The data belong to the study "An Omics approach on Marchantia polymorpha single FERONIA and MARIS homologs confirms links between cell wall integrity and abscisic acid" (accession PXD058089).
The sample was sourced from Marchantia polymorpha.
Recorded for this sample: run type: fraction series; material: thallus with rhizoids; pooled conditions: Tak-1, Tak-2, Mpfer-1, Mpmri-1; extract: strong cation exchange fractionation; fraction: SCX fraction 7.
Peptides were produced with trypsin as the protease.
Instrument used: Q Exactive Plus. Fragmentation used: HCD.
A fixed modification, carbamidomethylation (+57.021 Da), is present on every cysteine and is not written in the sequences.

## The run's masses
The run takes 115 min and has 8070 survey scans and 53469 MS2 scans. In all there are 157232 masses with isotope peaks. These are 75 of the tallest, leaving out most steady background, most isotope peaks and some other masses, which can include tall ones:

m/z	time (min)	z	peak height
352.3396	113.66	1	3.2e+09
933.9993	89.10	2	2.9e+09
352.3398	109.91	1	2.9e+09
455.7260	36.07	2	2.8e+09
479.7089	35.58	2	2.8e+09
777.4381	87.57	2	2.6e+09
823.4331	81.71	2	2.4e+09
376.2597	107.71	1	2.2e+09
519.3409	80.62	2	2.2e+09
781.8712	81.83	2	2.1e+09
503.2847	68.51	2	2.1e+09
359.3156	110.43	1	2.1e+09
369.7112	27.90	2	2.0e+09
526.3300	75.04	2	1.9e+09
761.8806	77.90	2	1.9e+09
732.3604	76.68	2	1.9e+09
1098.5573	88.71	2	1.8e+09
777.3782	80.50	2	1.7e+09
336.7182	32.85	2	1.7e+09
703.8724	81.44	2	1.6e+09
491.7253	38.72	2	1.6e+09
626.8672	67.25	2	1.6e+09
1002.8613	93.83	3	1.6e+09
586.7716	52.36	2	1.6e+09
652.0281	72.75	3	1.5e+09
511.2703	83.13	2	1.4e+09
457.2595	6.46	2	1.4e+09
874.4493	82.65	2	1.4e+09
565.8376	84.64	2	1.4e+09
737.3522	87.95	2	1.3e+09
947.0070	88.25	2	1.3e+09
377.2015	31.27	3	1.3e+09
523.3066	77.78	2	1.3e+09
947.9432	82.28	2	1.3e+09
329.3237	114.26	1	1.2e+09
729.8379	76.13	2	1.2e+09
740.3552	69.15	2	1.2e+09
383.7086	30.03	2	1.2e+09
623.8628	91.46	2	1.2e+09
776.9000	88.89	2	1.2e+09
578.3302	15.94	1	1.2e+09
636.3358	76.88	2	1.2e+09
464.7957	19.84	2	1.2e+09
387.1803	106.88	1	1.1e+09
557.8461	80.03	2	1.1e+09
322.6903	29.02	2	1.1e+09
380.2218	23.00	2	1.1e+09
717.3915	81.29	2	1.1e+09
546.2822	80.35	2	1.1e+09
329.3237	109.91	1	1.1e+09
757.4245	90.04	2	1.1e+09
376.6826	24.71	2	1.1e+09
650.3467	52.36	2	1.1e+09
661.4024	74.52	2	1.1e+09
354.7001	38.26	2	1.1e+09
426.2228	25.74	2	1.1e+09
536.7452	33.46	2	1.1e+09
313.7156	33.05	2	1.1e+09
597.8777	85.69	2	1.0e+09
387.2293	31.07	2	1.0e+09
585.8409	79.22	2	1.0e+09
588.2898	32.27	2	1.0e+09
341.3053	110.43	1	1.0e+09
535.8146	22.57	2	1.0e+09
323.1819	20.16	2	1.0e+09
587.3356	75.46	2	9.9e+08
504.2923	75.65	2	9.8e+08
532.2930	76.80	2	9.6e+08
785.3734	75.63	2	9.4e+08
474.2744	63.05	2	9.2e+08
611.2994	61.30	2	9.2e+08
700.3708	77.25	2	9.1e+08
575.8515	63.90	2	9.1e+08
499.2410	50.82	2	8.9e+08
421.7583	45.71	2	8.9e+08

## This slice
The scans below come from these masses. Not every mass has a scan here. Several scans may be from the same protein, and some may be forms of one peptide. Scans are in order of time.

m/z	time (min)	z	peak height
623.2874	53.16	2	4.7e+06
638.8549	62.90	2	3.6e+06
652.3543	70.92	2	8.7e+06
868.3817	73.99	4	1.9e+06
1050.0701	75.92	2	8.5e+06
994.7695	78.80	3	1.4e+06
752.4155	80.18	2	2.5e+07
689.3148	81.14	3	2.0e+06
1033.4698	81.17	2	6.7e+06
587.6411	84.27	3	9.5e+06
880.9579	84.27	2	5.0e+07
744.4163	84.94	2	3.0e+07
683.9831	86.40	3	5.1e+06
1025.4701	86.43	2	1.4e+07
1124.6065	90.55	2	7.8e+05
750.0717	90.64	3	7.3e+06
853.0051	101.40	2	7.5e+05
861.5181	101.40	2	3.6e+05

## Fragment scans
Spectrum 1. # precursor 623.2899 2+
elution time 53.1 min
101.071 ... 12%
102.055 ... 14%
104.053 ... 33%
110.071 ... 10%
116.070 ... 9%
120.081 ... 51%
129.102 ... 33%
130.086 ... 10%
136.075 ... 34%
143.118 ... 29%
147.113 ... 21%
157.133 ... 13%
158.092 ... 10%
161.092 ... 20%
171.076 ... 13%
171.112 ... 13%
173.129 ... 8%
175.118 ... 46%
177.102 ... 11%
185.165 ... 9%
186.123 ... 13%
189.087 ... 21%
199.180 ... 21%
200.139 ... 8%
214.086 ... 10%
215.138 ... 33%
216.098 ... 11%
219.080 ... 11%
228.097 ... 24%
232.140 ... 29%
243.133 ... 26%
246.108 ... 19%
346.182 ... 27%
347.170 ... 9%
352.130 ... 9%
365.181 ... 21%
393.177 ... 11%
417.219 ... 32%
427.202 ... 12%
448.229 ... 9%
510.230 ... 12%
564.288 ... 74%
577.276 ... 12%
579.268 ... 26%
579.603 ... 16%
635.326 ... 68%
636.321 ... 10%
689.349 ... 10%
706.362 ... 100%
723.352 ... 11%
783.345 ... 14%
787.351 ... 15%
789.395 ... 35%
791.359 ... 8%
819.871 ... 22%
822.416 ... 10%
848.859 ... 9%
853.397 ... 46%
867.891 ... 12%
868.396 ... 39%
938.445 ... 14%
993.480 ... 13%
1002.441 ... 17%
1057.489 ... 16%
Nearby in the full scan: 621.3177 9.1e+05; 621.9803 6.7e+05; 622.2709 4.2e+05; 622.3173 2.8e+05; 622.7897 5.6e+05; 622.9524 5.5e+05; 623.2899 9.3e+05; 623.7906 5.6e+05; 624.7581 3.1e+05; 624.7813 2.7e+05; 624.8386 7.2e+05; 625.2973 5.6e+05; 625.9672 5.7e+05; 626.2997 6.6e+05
Candidate sequences: {"TSGFM[Oxidation]AAFAGNR": "99%"}
Source protein: Peroxidase (AXG93_2318s1390, A0A176VQ06)
Identified fragments:
175.12  y1
346.18  y3
417.22  y4
564.29  y5
635.33  y6
706.36  y7
853.40  y8
427.20  y8++
1057.49  y10
189.09  b2
246.11  b3
393.18  b4
158.09  y1-NH3
789.40  y8-CH4SO
171.08  b2-H2O
228.10  b3-H2O
161.09  a2
365.18  a4
219.08  int M[Oxidation]A
347.17  int AFAG
352.13  int GFM[Oxidation]
104.05  imm M
120.08  imm F

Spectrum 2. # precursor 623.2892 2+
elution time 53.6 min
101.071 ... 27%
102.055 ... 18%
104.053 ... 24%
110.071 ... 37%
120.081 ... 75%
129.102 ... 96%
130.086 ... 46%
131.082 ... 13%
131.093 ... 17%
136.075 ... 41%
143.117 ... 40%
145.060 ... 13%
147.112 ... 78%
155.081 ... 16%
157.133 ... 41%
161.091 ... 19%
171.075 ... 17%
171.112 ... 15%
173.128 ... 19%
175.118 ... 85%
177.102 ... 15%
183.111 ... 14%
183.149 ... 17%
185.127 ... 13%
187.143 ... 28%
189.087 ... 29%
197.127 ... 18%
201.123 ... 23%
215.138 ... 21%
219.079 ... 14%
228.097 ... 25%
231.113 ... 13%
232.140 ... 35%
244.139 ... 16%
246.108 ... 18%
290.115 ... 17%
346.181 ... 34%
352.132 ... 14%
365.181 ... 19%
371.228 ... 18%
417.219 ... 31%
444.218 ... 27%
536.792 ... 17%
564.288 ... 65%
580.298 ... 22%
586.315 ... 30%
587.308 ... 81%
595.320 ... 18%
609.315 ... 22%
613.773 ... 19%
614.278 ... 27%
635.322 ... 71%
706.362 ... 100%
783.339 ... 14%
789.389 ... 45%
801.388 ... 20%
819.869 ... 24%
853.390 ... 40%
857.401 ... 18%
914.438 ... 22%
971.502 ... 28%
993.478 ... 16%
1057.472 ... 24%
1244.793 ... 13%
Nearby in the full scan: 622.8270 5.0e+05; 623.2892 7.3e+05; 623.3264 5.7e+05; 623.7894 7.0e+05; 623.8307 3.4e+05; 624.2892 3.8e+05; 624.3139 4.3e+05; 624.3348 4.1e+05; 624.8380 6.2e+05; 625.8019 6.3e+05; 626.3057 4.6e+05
The same precursor as scan 1. Recurring here: scan 1's y1, y3, y4, y5, y6, y7, y8 and y10.
Candidate sequences: {"TSGFM[Oxidation]AAFAGNR": "99%"}
Source protein: Peroxidase (AXG93_2318s1390, A0A176VQ06)
Identified fragments:
175.12  y1
346.18  y3
417.22  y4
564.29  y5
635.32  y6
706.36  y7
853.39  y8
1057.47  y10
189.09  b2
246.11  b3
171.08  b2-H2O
228.10  b3-H2O
161.09  a2
614.28  parent-H2O++
290.12  int M[Oxidation]AA
352.13  int GFM[Oxidation]
104.05  imm M
120.08  imm F

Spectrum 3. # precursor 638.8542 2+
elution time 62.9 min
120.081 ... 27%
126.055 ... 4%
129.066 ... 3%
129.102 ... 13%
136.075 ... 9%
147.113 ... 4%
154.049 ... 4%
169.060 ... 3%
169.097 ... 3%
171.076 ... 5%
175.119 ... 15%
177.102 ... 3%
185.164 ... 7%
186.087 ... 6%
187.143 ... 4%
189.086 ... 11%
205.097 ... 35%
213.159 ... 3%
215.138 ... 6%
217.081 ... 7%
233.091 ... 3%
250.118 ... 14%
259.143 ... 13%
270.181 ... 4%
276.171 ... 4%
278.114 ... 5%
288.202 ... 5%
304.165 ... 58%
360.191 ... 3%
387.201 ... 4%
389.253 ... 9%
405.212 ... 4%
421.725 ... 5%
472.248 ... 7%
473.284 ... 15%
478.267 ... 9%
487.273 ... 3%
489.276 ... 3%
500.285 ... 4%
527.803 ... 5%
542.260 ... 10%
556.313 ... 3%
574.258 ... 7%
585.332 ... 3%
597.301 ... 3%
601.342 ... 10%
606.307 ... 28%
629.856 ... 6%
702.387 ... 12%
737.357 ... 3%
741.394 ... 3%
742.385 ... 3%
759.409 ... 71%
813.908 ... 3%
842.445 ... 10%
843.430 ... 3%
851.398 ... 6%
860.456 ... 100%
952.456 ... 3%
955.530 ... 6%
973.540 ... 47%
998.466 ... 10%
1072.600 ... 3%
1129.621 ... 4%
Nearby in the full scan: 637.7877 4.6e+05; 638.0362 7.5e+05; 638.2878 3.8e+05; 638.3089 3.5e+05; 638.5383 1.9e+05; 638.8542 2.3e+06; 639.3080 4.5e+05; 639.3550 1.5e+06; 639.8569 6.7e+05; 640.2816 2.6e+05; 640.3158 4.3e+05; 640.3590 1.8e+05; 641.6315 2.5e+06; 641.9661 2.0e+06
Candidate sequences: {"FGVLTGTQGQIR": "99%"}
Source protein: Peroxidase (AXG93_2318s1390, A0A176VQ06)
Identified fragments:
175.12  y1
288.20  y2
473.28  y4
601.34  y5
702.39  y6
759.41  y7
860.46  y8
973.54  y9
487.27  y9++
1072.60  y10
1129.62  y11
205.10  b2
304.17  b3
741.39  y7-H2O
742.39  y7-NH3
842.45  y8-H2O
421.73  y8-H2O++
955.53  y9-H2O
478.27  y9-H2O++
527.80  y10-H2O++
556.31  y11-H2O++
500.29  b5-H2O
843.43  b9-H2O
177.10  a2
276.17  a3
185.16  int VL-CO
186.09  int QG
187.14  int LT-CO
213.16  int VL
215.14  int LT
270.18  int GVL
120.08  imm F

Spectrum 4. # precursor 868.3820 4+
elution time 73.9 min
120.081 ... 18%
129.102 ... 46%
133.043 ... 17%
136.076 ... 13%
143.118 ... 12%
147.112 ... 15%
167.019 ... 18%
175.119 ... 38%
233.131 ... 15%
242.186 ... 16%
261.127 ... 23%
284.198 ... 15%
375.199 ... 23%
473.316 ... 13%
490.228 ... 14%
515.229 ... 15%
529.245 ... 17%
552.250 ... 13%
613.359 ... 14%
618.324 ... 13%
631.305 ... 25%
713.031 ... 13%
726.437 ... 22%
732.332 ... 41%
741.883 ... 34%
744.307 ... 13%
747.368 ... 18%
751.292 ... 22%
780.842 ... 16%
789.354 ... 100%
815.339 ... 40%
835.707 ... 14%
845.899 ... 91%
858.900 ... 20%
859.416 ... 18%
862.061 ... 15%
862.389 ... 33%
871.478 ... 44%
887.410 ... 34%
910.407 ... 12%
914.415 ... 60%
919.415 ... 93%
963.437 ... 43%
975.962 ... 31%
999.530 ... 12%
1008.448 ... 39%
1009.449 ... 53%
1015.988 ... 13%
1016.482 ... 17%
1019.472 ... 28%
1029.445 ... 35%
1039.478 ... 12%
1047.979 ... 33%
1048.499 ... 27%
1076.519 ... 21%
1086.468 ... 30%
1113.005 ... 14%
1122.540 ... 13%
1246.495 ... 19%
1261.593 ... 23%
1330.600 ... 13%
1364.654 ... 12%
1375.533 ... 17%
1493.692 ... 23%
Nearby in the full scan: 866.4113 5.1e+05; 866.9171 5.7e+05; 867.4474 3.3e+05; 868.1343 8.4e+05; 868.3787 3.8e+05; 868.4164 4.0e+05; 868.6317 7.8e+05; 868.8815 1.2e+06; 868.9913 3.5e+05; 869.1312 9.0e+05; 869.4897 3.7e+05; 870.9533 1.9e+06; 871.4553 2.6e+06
Candidate sequences: {"LAFHDCAVDGCEGSIM[Oxidation]LNSDGGAITDEKDAER as its M+1 isotope": "99%"}
Source protein: Peroxidase (AXG93_2318s1390, A0A176VQ06)
Identified fragments:
175.12  y1
375.20  y3
490.23  y4
618.32  y5
747.37  y6
862.39  y7
963.44  y8
1076.52  y9
1261.59  y12
631.31  y12++
732.33  y14++
789.35  y15++
845.90  y16++
919.42  y17++
975.96  y18++
1019.47  y19++
1047.98  y20++
744.31  b6
815.34  b7
914.42  b8
1029.45  b9
515.23  b9++
1086.47  b10
1246.50  b11
1375.53  b12
780.84  y15-NH3++
887.41  y17-CH4SO++
910.41  y17-H2O++
1015.99  y20-CH4SO++
1039.48  y20-NH3++
751.29  b14-H2O++
233.13  int IM[Oxidation]-CO
261.13  int IM[Oxidation]
120.08  imm F
133.04  imm C(cam)
1016.48  y20-CH4SO++ isotope

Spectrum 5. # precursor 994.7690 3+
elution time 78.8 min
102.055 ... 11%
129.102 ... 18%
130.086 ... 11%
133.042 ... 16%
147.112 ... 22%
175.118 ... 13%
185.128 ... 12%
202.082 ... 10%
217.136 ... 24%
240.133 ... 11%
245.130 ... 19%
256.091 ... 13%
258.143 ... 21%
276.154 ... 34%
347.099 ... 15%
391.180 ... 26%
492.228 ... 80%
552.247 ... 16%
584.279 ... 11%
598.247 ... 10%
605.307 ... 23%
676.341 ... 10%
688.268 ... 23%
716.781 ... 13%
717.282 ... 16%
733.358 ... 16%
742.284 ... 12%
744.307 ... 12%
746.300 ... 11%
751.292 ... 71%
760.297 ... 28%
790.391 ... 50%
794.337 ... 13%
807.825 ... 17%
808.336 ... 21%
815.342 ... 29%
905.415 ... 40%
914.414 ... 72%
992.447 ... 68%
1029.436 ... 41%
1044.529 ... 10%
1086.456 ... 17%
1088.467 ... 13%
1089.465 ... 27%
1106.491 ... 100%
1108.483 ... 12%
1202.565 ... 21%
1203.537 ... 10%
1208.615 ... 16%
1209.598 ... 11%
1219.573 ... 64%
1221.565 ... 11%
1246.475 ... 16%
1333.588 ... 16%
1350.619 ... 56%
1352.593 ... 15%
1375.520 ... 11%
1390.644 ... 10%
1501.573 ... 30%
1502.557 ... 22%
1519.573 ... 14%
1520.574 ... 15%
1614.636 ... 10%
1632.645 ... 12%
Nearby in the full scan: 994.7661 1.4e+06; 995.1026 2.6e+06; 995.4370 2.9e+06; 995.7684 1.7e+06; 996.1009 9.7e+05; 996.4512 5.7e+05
Candidate sequences: {"LAFHDCAVDGCEGSIMLNSDGGAITDEK": "99%"}
Source protein: Peroxidase (AXG93_2318s1390, A0A176VQ06)
Identified fragments:
147.11  y1
276.15  y2
391.18  y3
492.23  y4
605.31  y5
676.34  y6
733.36  y7
790.39  y8
905.42  y9
992.45  y10
1106.49  y11
1219.57  y12
1350.62  y13
185.13  b2
584.28  b5
744.31  b6
815.34  b7
914.41  b8
1029.44  b9
1086.46  b10
1246.48  b11
1375.52  b12
688.27  b12++
716.78  b13++
1519.57  b14
760.30  b14++
129.10  y1-H2O
130.09  y1-NH3
258.14  y2-H2O
1088.47  y11-H2O
1089.47  y11-NH3
1333.59  y13-NH3
1501.57  b14-H2O
751.29  b14-H2O++
1614.64  b15-H2O
807.83  b15-H2O++
202.08  int NS
217.14  int IM-CO
245.13  int IM
347.10  int DCA
102.06  imm E
133.04  imm C(cam)
717.28  b13++ isotope
1520.57  b14 isotope

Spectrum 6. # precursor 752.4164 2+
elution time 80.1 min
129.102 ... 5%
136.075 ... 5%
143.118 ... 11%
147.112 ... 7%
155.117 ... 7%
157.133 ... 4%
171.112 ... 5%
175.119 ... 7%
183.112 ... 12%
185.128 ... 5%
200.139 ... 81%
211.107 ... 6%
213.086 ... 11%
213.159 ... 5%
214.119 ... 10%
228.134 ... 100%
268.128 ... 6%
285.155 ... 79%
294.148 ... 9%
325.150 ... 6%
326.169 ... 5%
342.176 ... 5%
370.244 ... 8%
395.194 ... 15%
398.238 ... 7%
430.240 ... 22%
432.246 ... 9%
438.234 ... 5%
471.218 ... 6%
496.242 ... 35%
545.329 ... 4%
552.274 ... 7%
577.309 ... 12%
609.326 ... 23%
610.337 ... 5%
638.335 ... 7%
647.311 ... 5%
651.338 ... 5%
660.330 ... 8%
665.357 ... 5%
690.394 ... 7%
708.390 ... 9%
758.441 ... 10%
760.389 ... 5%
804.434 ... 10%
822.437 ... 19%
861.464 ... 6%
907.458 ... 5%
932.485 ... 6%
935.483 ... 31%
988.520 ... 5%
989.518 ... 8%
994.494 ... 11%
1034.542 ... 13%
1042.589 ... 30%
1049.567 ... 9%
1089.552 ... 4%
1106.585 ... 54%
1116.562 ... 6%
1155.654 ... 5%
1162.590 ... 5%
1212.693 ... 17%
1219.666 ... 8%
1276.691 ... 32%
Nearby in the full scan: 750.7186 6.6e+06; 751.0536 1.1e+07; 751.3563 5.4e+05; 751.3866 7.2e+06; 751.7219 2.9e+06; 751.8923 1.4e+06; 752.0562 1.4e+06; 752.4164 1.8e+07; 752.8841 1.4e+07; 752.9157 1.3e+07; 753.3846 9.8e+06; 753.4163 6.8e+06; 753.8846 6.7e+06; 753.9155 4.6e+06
Candidate sequences: {"NLGIGNLNVITTM[Oxidation]K": "99%"}
Source protein: Peroxidase (AXG93_2318s1390, A0A176VQ06)
Identified fragments:
147.11  y1
294.15  y2
395.19  y3
496.24  y4
609.33  y5
708.39  y6
822.44  y7
1049.57  y9
1106.59  y10
1219.67  y11
610.34  y11++
1276.69  y12
228.13  b2
285.16  b3
398.24  b4
129.10  y1-H2O
432.25  y4-CH4SO
545.33  y5-CH4SO
758.44  y7-CH4SO
804.43  y7-H2O
1042.59  y10-CH4SO
1089.55  y10-NH3
1212.69  y12-CH4SO
211.11  b2-NH3
268.13  b3-NH3
438.23  b5-NH3
552.27  b6-NH3
665.36  b7-NH3
200.14  a2
370.24  a4
143.12  int LG-CO
171.11  int LG
213.16  int VI
342.18  int NLN
Likely interfering peptide: VNEQVMNLFPSAR (2+), giving y1 175.12, b2 214.12, y4 430.24, b4 471.22, y5 577.31, y6 690.39, y9 1034.54

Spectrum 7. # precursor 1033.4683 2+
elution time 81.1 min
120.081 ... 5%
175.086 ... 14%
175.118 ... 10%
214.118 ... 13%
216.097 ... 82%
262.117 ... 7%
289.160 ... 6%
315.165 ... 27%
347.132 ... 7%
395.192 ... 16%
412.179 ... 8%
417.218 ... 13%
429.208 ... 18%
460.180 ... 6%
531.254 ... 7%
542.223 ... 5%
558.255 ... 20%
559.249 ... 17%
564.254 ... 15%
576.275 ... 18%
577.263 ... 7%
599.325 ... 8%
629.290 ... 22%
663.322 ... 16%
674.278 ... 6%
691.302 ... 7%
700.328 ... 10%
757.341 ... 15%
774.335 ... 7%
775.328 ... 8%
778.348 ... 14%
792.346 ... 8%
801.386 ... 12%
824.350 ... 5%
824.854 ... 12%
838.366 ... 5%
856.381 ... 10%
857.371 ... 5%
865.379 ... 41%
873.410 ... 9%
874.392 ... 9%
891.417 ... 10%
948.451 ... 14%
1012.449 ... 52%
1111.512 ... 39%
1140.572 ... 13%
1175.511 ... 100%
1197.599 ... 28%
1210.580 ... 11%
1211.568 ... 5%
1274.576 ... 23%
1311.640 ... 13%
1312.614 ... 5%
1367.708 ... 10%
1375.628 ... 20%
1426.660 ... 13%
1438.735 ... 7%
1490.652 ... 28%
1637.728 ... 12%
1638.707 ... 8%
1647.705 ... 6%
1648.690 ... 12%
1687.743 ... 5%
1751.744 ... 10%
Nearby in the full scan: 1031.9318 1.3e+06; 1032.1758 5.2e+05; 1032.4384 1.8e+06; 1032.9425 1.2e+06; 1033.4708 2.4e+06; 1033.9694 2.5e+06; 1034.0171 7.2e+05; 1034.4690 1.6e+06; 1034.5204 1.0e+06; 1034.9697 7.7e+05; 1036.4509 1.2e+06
Candidate sequences: {"TNVNFDTVYFSDVM[Oxidation]QNR": "99%"}
Source protein: Peroxidase (AXG93_2318s1390, A0A176VQ06)
Identified fragments:
175.12  y1
289.16  y2
417.22  y3
564.25  y4
663.32  y5
778.35  y6
865.38  y7
1012.45  y8
1175.51  y9
1274.58  y10
1375.63  y11
1490.65  y12
1637.73  y13
216.10  b2
315.17  b3
429.21  b4
576.28  b5
691.30  b6
792.35  b7
891.42  b8
599.33  y5-CH4SO
801.39  y7-CH4SO
948.45  y8-CH4SO
1111.51  y9-CH4SO
1210.58  y10-CH4SO
1426.66  y12-CH4SO
412.18  b4-NH3
559.25  b5-NH3
674.28  b6-NH3
774.34  b7-H2O
775.33  b7-NH3
873.41  b8-H2O
874.39  b8-NH3
214.12  int NV
262.12  int NF
120.08  imm F

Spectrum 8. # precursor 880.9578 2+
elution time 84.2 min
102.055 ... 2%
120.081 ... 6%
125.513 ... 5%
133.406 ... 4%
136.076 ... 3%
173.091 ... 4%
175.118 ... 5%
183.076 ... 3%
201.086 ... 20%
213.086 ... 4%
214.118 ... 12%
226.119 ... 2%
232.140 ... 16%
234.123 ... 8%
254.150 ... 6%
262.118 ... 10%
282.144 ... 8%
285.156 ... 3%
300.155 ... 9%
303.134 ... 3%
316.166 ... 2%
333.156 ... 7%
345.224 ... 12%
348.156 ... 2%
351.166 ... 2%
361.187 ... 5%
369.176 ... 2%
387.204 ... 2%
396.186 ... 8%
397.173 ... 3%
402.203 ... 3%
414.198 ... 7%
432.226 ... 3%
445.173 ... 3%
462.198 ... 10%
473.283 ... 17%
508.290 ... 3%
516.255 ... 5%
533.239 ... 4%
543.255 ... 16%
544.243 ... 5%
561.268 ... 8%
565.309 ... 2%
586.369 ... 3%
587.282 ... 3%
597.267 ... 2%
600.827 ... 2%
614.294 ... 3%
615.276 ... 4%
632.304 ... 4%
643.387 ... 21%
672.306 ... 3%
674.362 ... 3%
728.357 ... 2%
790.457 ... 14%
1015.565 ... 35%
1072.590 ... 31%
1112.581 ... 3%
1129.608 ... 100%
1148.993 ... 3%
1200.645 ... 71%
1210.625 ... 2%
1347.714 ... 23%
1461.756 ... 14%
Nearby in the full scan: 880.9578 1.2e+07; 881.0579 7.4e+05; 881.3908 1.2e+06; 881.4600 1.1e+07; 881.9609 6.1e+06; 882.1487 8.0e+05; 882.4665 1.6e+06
Candidate sequences: {"EAVNFAGGPQFGIQLGR": "99%"}
Source protein: Peroxidase (AXG93_2318s1390, A0A176VQ06)
Identified fragments:
175.12  y1
232.14  y2
345.22  y3
473.28  y4
586.37  y5
643.39  y6
790.46  y7
1015.57  y9
508.29  y9++
1072.59  y10
1129.61  y11
565.31  y11++
1200.65  y12
600.83  y12++
1347.71  y13
674.36  y13++
1461.76  y14
201.09  b2
300.16  b3
414.20  b4
561.27  b5
632.30  b6
1112.58  y11-NH3
183.08  b2-H2O
282.14  b3-H2O
396.19  b4-H2O
397.17  b4-NH3
543.26  b5-H2O
544.24  b5-NH3
614.29  b6-H2O
615.28  b6-NH3
102.06  a1
173.09  a2
214.12  int VN
226.12  int PQ
234.12  int NF-CO
262.12  int NF
285.16  int AVN
333.16  int NFA
361.19  int VNF
432.23  int AVNF
120.08  imm F

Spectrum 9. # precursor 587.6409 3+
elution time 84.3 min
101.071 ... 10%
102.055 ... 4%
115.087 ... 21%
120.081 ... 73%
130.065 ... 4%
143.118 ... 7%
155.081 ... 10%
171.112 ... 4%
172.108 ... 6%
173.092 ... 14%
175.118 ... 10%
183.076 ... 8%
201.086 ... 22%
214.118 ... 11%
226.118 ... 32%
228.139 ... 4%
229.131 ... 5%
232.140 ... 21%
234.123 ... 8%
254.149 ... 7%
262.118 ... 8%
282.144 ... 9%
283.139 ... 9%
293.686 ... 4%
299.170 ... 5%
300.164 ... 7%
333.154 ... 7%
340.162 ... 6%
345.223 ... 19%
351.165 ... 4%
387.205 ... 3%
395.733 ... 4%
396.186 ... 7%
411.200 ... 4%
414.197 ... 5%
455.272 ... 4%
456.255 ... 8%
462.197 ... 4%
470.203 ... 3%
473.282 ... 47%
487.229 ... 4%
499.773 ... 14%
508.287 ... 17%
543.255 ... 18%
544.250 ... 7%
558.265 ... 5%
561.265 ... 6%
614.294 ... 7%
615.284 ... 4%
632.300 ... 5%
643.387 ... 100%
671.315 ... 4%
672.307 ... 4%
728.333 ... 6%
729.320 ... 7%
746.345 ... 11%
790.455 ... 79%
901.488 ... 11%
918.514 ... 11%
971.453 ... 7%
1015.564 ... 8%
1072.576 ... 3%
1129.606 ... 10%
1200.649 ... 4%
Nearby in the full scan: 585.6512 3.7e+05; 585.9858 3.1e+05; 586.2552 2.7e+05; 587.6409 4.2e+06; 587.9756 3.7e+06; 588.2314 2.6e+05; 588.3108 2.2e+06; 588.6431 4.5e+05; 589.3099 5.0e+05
The same neutral mass as scan 8, at another charge and at about the same time. Recurring here: that scan's y3, y4, y6, y7, y9, y9++, y11 and y12.
Candidate sequences: {"EAVNFAGGPQFGIQLGR": "99%"}
Source protein: Peroxidase (AXG93_2318s1390, A0A176VQ06)
Identified fragments:
175.12  y1
232.14  y2
345.22  y3
473.28  y4
293.69  y5++
643.39  y6
790.46  y7
395.73  y7++
918.51  y8
1015.56  y9
508.29  y9++
1129.61  y11
1200.65  y12
201.09  b2
414.20  b4
561.27  b5
632.30  b6
746.35  b8
971.45  b10
455.27  y4-H2O
456.26  y4-NH3
901.49  y8-NH3
499.77  y9-NH3++
183.08  b2-H2O
282.14  b3-H2O
396.19  b4-H2O
543.26  b5-H2O
614.29  b6-H2O
671.32  b7-H2O
728.33  b8-H2O
729.32  b8-NH3
102.06  a1
173.09  a2
143.12  int AV-CO
155.08  int GP
171.11  int AV
214.12  int VN
226.12  int PQ
234.12  int NF-CO
262.12  int NF
283.14  int GPQ
299.17  int GIQ
333.15  int NFA
340.16  int GGPQ
101.07  imm Q
120.08  imm F

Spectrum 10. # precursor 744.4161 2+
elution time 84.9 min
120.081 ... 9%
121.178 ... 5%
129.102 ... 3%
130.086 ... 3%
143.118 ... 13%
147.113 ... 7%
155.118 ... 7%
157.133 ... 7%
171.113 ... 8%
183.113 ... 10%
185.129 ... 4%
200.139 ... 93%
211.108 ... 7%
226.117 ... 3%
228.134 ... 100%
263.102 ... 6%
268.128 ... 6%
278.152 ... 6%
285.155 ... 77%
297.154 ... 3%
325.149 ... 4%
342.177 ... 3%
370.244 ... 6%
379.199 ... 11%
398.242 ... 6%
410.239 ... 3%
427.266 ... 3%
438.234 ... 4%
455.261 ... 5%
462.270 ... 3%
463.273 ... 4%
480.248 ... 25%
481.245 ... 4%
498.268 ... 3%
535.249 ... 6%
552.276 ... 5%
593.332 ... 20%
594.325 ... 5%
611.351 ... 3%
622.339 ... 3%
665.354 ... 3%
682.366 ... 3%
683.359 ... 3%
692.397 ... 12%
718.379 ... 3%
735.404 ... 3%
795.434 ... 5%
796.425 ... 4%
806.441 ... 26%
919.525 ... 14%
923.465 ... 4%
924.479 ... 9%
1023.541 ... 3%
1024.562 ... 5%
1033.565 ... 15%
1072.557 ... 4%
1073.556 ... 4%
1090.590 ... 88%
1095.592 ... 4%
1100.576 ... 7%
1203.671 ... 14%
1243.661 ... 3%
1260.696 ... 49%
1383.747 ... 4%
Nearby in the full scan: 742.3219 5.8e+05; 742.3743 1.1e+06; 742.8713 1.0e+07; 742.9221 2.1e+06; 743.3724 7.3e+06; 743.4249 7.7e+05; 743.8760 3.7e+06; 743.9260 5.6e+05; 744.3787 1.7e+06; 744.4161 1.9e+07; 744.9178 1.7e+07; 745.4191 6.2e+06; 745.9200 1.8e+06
Compared with scan 6, this peptide measures about 16.00 Da lighter. The peaks in common include scan 6's b2, b3, b4 and y1. Moved by the same mass: that scan's y2 to 278.15, y3 to 379.20, y4 to 480.25, y5 to 593.33, y6 to 692.40.
Candidate sequences: {"NLGIGNLNVITTMK": "99%"}
Source protein: Peroxidase (AXG93_2318s1390, A0A176VQ06)
Identified fragments:
147.11  y1
278.15  y2
379.20  y3
480.25  y4
593.33  y5
692.40  y6
806.44  y7
919.53  y8
1033.57  y9
1090.59  y10
1203.67  y11
1260.70  y12
228.13  b2
285.16  b3
398.24  b4
455.26  b5
796.43  b8
129.10  y1-H2O
130.09  y1-NH3
1073.56  y10-NH3
1243.66  y12-NH3
622.34  y12-NH3++
211.11  b2-NH3
268.13  b3-NH3
438.23  b5-NH3
552.28  b6-NH3
665.35  b7-NH3
200.14  a2
370.24  a4
427.27  a5
735.40  parent-H2O++
143.12  int LG-CO
171.11  int LG
342.18  int NLN

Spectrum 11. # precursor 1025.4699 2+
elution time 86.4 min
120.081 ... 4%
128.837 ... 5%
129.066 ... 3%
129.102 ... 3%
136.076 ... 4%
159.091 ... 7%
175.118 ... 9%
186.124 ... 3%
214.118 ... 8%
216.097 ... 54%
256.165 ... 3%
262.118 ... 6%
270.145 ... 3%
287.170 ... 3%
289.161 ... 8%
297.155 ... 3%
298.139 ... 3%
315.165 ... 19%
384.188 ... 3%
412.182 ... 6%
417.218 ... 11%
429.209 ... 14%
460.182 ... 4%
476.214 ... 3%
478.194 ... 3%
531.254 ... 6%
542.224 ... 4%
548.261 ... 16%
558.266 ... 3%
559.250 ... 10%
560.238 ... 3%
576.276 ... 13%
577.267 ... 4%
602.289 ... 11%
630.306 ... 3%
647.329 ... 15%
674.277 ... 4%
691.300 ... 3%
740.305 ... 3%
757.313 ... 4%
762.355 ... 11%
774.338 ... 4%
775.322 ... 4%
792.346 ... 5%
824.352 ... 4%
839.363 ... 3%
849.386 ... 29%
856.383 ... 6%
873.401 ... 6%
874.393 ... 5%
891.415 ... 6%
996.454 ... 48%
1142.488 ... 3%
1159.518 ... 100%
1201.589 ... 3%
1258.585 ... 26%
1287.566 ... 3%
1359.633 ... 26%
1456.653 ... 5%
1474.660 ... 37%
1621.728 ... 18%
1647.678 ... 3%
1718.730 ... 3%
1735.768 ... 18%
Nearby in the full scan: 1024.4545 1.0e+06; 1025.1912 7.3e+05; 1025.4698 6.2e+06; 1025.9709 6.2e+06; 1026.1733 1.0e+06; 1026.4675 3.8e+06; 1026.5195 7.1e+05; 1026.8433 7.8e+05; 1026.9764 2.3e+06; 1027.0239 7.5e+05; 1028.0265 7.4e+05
Against scan 7, the neutral mass is about 16.00 Da lighter. Shared peaks include scan 7's b4, b5, b6, b7, b8, y1, y2 and y3. Moved by the same mass: scan 7's y4 to 548.26, y5 to 647.33, y6 to 762.36, y7 to 849.39, y8 to 996.45.
Candidate sequences: {"TNVNFDTVYFSDVMQNR": "99%"}
Source protein: Peroxidase (AXG93_2318s1390, A0A176VQ06)
Identified fragments:
175.12  y1
289.16  y2
417.22  y3
548.26  y4
647.33  y5
762.36  y6
849.39  y7
996.45  y8
1159.52  y9
1258.59  y10
1359.63  y11
1474.66  y12
1621.73  y13
1735.77  y14
216.10  b2
315.17  b3
429.21  b4
576.28  b5
691.30  b6
792.35  b7
891.42  b8
630.31  y5-NH3
1142.49  y9-NH3
1456.65  y12-H2O
1718.73  y14-NH3
297.16  b3-H2O
298.14  b3-NH3
412.18  b4-NH3
558.27  b5-H2O
559.25  b5-NH3
674.28  b6-NH3
774.34  b7-H2O
775.32  b7-NH3
873.40  b8-H2O
874.39  b8-NH3
287.17  a3
186.12  int NV-CO
214.12  int NV
262.12  int NF
476.21  int VNFD
478.19  int NFDT
120.08  imm F
136.08  imm Y

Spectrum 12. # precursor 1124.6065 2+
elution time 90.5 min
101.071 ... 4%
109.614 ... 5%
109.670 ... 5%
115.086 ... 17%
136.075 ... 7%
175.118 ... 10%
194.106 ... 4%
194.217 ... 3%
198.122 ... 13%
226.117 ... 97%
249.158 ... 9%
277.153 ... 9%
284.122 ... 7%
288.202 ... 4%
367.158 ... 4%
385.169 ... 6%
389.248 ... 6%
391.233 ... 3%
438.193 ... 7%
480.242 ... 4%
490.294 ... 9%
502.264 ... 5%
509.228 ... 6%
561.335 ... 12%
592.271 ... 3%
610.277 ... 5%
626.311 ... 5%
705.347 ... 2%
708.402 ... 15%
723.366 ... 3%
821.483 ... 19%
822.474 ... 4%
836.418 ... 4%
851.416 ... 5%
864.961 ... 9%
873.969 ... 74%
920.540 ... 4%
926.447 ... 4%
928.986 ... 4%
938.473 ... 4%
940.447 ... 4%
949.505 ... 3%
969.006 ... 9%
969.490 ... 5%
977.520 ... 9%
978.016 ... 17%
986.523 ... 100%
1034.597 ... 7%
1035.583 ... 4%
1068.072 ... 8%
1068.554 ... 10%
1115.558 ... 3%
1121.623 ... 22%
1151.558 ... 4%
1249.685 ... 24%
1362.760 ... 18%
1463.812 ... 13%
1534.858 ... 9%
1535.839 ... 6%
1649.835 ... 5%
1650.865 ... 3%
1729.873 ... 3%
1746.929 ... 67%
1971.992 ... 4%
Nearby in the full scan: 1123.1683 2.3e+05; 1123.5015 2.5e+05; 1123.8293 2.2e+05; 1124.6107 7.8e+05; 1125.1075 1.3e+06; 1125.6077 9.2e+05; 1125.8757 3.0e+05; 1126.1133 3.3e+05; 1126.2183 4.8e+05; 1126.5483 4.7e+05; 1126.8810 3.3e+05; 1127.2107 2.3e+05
Candidate sequences: {"LYPQPDATLQSNVLFATTLR": "99%"}
Source protein: Peroxidase (AXG93_2318s1390, A0A176VQ06)
Identified fragments:
175.12  y1
288.20  y2
389.25  y3
490.29  y4
561.34  y5
708.40  y6
821.48  y7
920.54  y8
1034.60  y9
1121.62  y10
1249.69  y11
1362.76  y12
1463.81  y13
1534.86  y14
1746.93  y16
873.97  y16++
986.52  y18++
277.15  b2
502.26  b4
864.96  y16-H2O++
928.99  y17-H2O++
977.52  y18-H2O++
978.02  y18-NH3++
249.16  a2
198.12  int PQ-CO
226.12  int PQ
284.12  int PDA
385.17  int PDAT
438.19  int PQPD
610.28  int PQPDAT
626.31  int PDATLQ
101.07  imm Q
136.08  imm Y

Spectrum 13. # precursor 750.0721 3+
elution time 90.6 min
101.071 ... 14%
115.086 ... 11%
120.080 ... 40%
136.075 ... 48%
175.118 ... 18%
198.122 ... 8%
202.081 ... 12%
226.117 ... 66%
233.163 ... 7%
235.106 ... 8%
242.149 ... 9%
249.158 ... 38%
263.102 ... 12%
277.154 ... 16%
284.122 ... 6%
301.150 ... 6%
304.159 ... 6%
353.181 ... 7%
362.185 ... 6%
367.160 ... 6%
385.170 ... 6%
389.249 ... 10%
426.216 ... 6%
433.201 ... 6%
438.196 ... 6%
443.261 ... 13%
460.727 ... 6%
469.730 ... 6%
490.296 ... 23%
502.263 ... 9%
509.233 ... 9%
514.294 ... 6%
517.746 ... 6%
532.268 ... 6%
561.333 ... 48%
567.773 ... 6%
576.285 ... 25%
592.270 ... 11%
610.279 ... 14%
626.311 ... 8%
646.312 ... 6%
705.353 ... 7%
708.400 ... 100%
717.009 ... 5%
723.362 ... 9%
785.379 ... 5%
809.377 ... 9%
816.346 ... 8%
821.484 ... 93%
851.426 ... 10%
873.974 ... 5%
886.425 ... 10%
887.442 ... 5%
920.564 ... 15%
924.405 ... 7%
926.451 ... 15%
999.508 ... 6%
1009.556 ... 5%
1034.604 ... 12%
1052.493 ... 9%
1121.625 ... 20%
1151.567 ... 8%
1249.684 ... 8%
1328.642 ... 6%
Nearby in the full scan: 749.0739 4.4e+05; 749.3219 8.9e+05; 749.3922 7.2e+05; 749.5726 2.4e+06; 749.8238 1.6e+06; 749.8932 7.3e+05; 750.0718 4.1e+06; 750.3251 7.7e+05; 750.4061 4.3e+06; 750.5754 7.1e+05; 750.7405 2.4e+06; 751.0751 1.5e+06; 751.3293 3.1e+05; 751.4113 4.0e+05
Same neutral mass as scan 12, in a different charge state and at about the same time. Shared peaks include scan 12's y4, y5, y6, y7, y9, y10, y11 and y16++.
Candidate sequences: {"LYPQPDATLQSNVLFATTLR": "99%"}
Source protein: Peroxidase (AXG93_2318s1390, A0A176VQ06)
Identified fragments:
175.12  y1
389.25  y3
490.30  y4
561.33  y5
708.40  y6
821.48  y7
1034.60  y9
1121.63  y10
1249.68  y11
873.97  y16++
277.15  b2
502.26  b4
785.38  b7
886.43  b8
999.51  b9
1328.64  b12
249.16  a2
198.12  int PQ-CO
202.08  int SN
226.12  int PQ
242.15  int LQ
284.12  int PDA
301.15  int SNV
385.17  int PDAT
438.20  int PQPD
509.23  int PQPDA
610.28  int PQPDAT
626.31  int PDATLQ
101.07  imm Q
120.08  imm F
136.08  imm Y

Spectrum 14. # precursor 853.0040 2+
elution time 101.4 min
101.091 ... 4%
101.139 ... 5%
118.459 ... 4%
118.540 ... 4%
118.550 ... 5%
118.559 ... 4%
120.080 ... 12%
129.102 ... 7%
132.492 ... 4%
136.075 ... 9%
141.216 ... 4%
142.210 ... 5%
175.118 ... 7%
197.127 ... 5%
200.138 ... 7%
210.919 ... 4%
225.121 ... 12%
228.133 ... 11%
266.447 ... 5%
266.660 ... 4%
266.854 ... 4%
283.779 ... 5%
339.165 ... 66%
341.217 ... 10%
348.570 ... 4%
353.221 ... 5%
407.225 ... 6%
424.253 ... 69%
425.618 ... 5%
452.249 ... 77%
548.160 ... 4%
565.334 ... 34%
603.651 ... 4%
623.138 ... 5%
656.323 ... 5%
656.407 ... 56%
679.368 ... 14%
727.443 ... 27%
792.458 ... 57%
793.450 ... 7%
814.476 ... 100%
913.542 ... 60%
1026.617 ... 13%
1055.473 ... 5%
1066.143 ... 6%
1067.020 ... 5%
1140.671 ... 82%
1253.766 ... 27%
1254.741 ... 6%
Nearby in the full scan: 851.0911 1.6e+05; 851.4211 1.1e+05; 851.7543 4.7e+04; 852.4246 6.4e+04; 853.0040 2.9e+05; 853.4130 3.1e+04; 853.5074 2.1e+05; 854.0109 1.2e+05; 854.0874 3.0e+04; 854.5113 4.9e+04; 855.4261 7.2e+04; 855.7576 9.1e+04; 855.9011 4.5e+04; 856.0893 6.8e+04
Candidate sequences: {"[Gln->pyro-Glu]-QINIINLVSAPASILR": "99%"}
Source protein: Peroxidase (AXG93_2318s1390, A0A176VQ06)
Identified fragments:
175.12  y1
656.41  y6
727.44  y7
814.48  y8
913.54  y9
1026.62  y10
1140.67  y11
225.12  b2
339.17  b3
452.25  b4
565.33  b5
679.37  b6
792.46  b7
197.13  a2
424.25  a4
200.14  int IN-CO
228.13  int IN
341.22  int INI

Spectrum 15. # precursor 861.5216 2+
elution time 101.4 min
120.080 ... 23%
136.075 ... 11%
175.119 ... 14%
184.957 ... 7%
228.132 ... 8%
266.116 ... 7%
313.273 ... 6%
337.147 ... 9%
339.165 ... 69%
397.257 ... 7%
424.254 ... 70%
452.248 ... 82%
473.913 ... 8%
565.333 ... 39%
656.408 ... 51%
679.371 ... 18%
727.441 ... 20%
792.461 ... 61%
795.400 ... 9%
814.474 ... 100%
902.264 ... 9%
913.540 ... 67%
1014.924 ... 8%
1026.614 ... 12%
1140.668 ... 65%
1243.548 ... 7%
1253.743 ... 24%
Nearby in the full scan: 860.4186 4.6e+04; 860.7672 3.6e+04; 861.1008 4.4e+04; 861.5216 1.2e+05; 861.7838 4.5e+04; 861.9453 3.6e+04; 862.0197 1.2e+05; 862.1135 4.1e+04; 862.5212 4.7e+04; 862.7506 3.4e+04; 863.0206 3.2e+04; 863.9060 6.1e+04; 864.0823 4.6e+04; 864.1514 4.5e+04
Relative to scan 14, the neutral mass is about 17.04 Da heavier. The peaks in common include that scan's y1, y6, y7, y8, y9, y10 and y11.
Candidate sequences: {"QINIINLVSAPASILR": "99%"}
Source protein: Peroxidase (AXG93_2318s1390, A0A176VQ06)
Identified fragments:
175.12  y1
656.41  y6
727.44  y7
814.47  y8
913.54  y9
1026.61  y10
1140.67  y11
1253.74  y12
339.17  b3-NH3
452.25  b4-NH3
565.33  b5-NH3
679.37  b6-NH3
792.46  b7-NH3
228.13  int IN

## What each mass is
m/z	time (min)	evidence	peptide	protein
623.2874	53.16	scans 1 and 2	TSGFM[Oxidation]AAFAGNR	Peroxidase (A0A176VQ06)
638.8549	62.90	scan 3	FGVLTGTQGQIR	Peroxidase (A0A176VQ06)
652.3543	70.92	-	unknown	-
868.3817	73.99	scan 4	LAFHDCAVDGCEGSIM[Oxidation]LNSDGGAITDEKDAER as its M+1 isotope	Peroxidase (A0A176VQ06)
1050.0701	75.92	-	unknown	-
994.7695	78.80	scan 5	LAFHDCAVDGCEGSIMLNSDGGAITDEK	Peroxidase (A0A176VQ06)
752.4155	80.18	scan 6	NLGIGNLNVITTM[Oxidation]K	Peroxidase (A0A176VQ06)
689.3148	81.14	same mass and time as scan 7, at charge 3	TNVNFDTVYFSDVM[Oxidation]QNR	Peroxidase (A0A176VQ06)
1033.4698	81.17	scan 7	TNVNFDTVYFSDVM[Oxidation]QNR	Peroxidase (A0A176VQ06)
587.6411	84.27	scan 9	EAVNFAGGPQFGIQLGR	Peroxidase (A0A176VQ06)
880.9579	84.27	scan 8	EAVNFAGGPQFGIQLGR	Peroxidase (A0A176VQ06)
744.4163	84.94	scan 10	NLGIGNLNVITTMK	Peroxidase (A0A176VQ06)
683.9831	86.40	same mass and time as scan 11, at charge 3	TNVNFDTVYFSDVMQNR	Peroxidase (A0A176VQ06)
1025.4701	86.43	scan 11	TNVNFDTVYFSDVMQNR	Peroxidase (A0A176VQ06)
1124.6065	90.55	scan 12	LYPQPDATLQSNVLFATTLR	Peroxidase (A0A176VQ06)
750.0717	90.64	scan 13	LYPQPDATLQSNVLFATTLR	Peroxidase (A0A176VQ06)
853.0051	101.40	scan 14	[Gln->pyro-Glu]-QINIINLVSAPASILR	Peroxidase (A0A176VQ06)
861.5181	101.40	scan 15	QINIINLVSAPASILR	Peroxidase (A0A176VQ06)

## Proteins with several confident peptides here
- Scans 1, 2, 3, 4, 5, 6, 7, 8, 9, 10, 11, 12, 13, 14 and 15: 9 peptides of Peroxidase (AXG93_2318s1390, A0A176VQ06). These scans cover residues 52-113, 136-152, 212-231, 250-266, 281-292 and 309-320 of its 328 residues.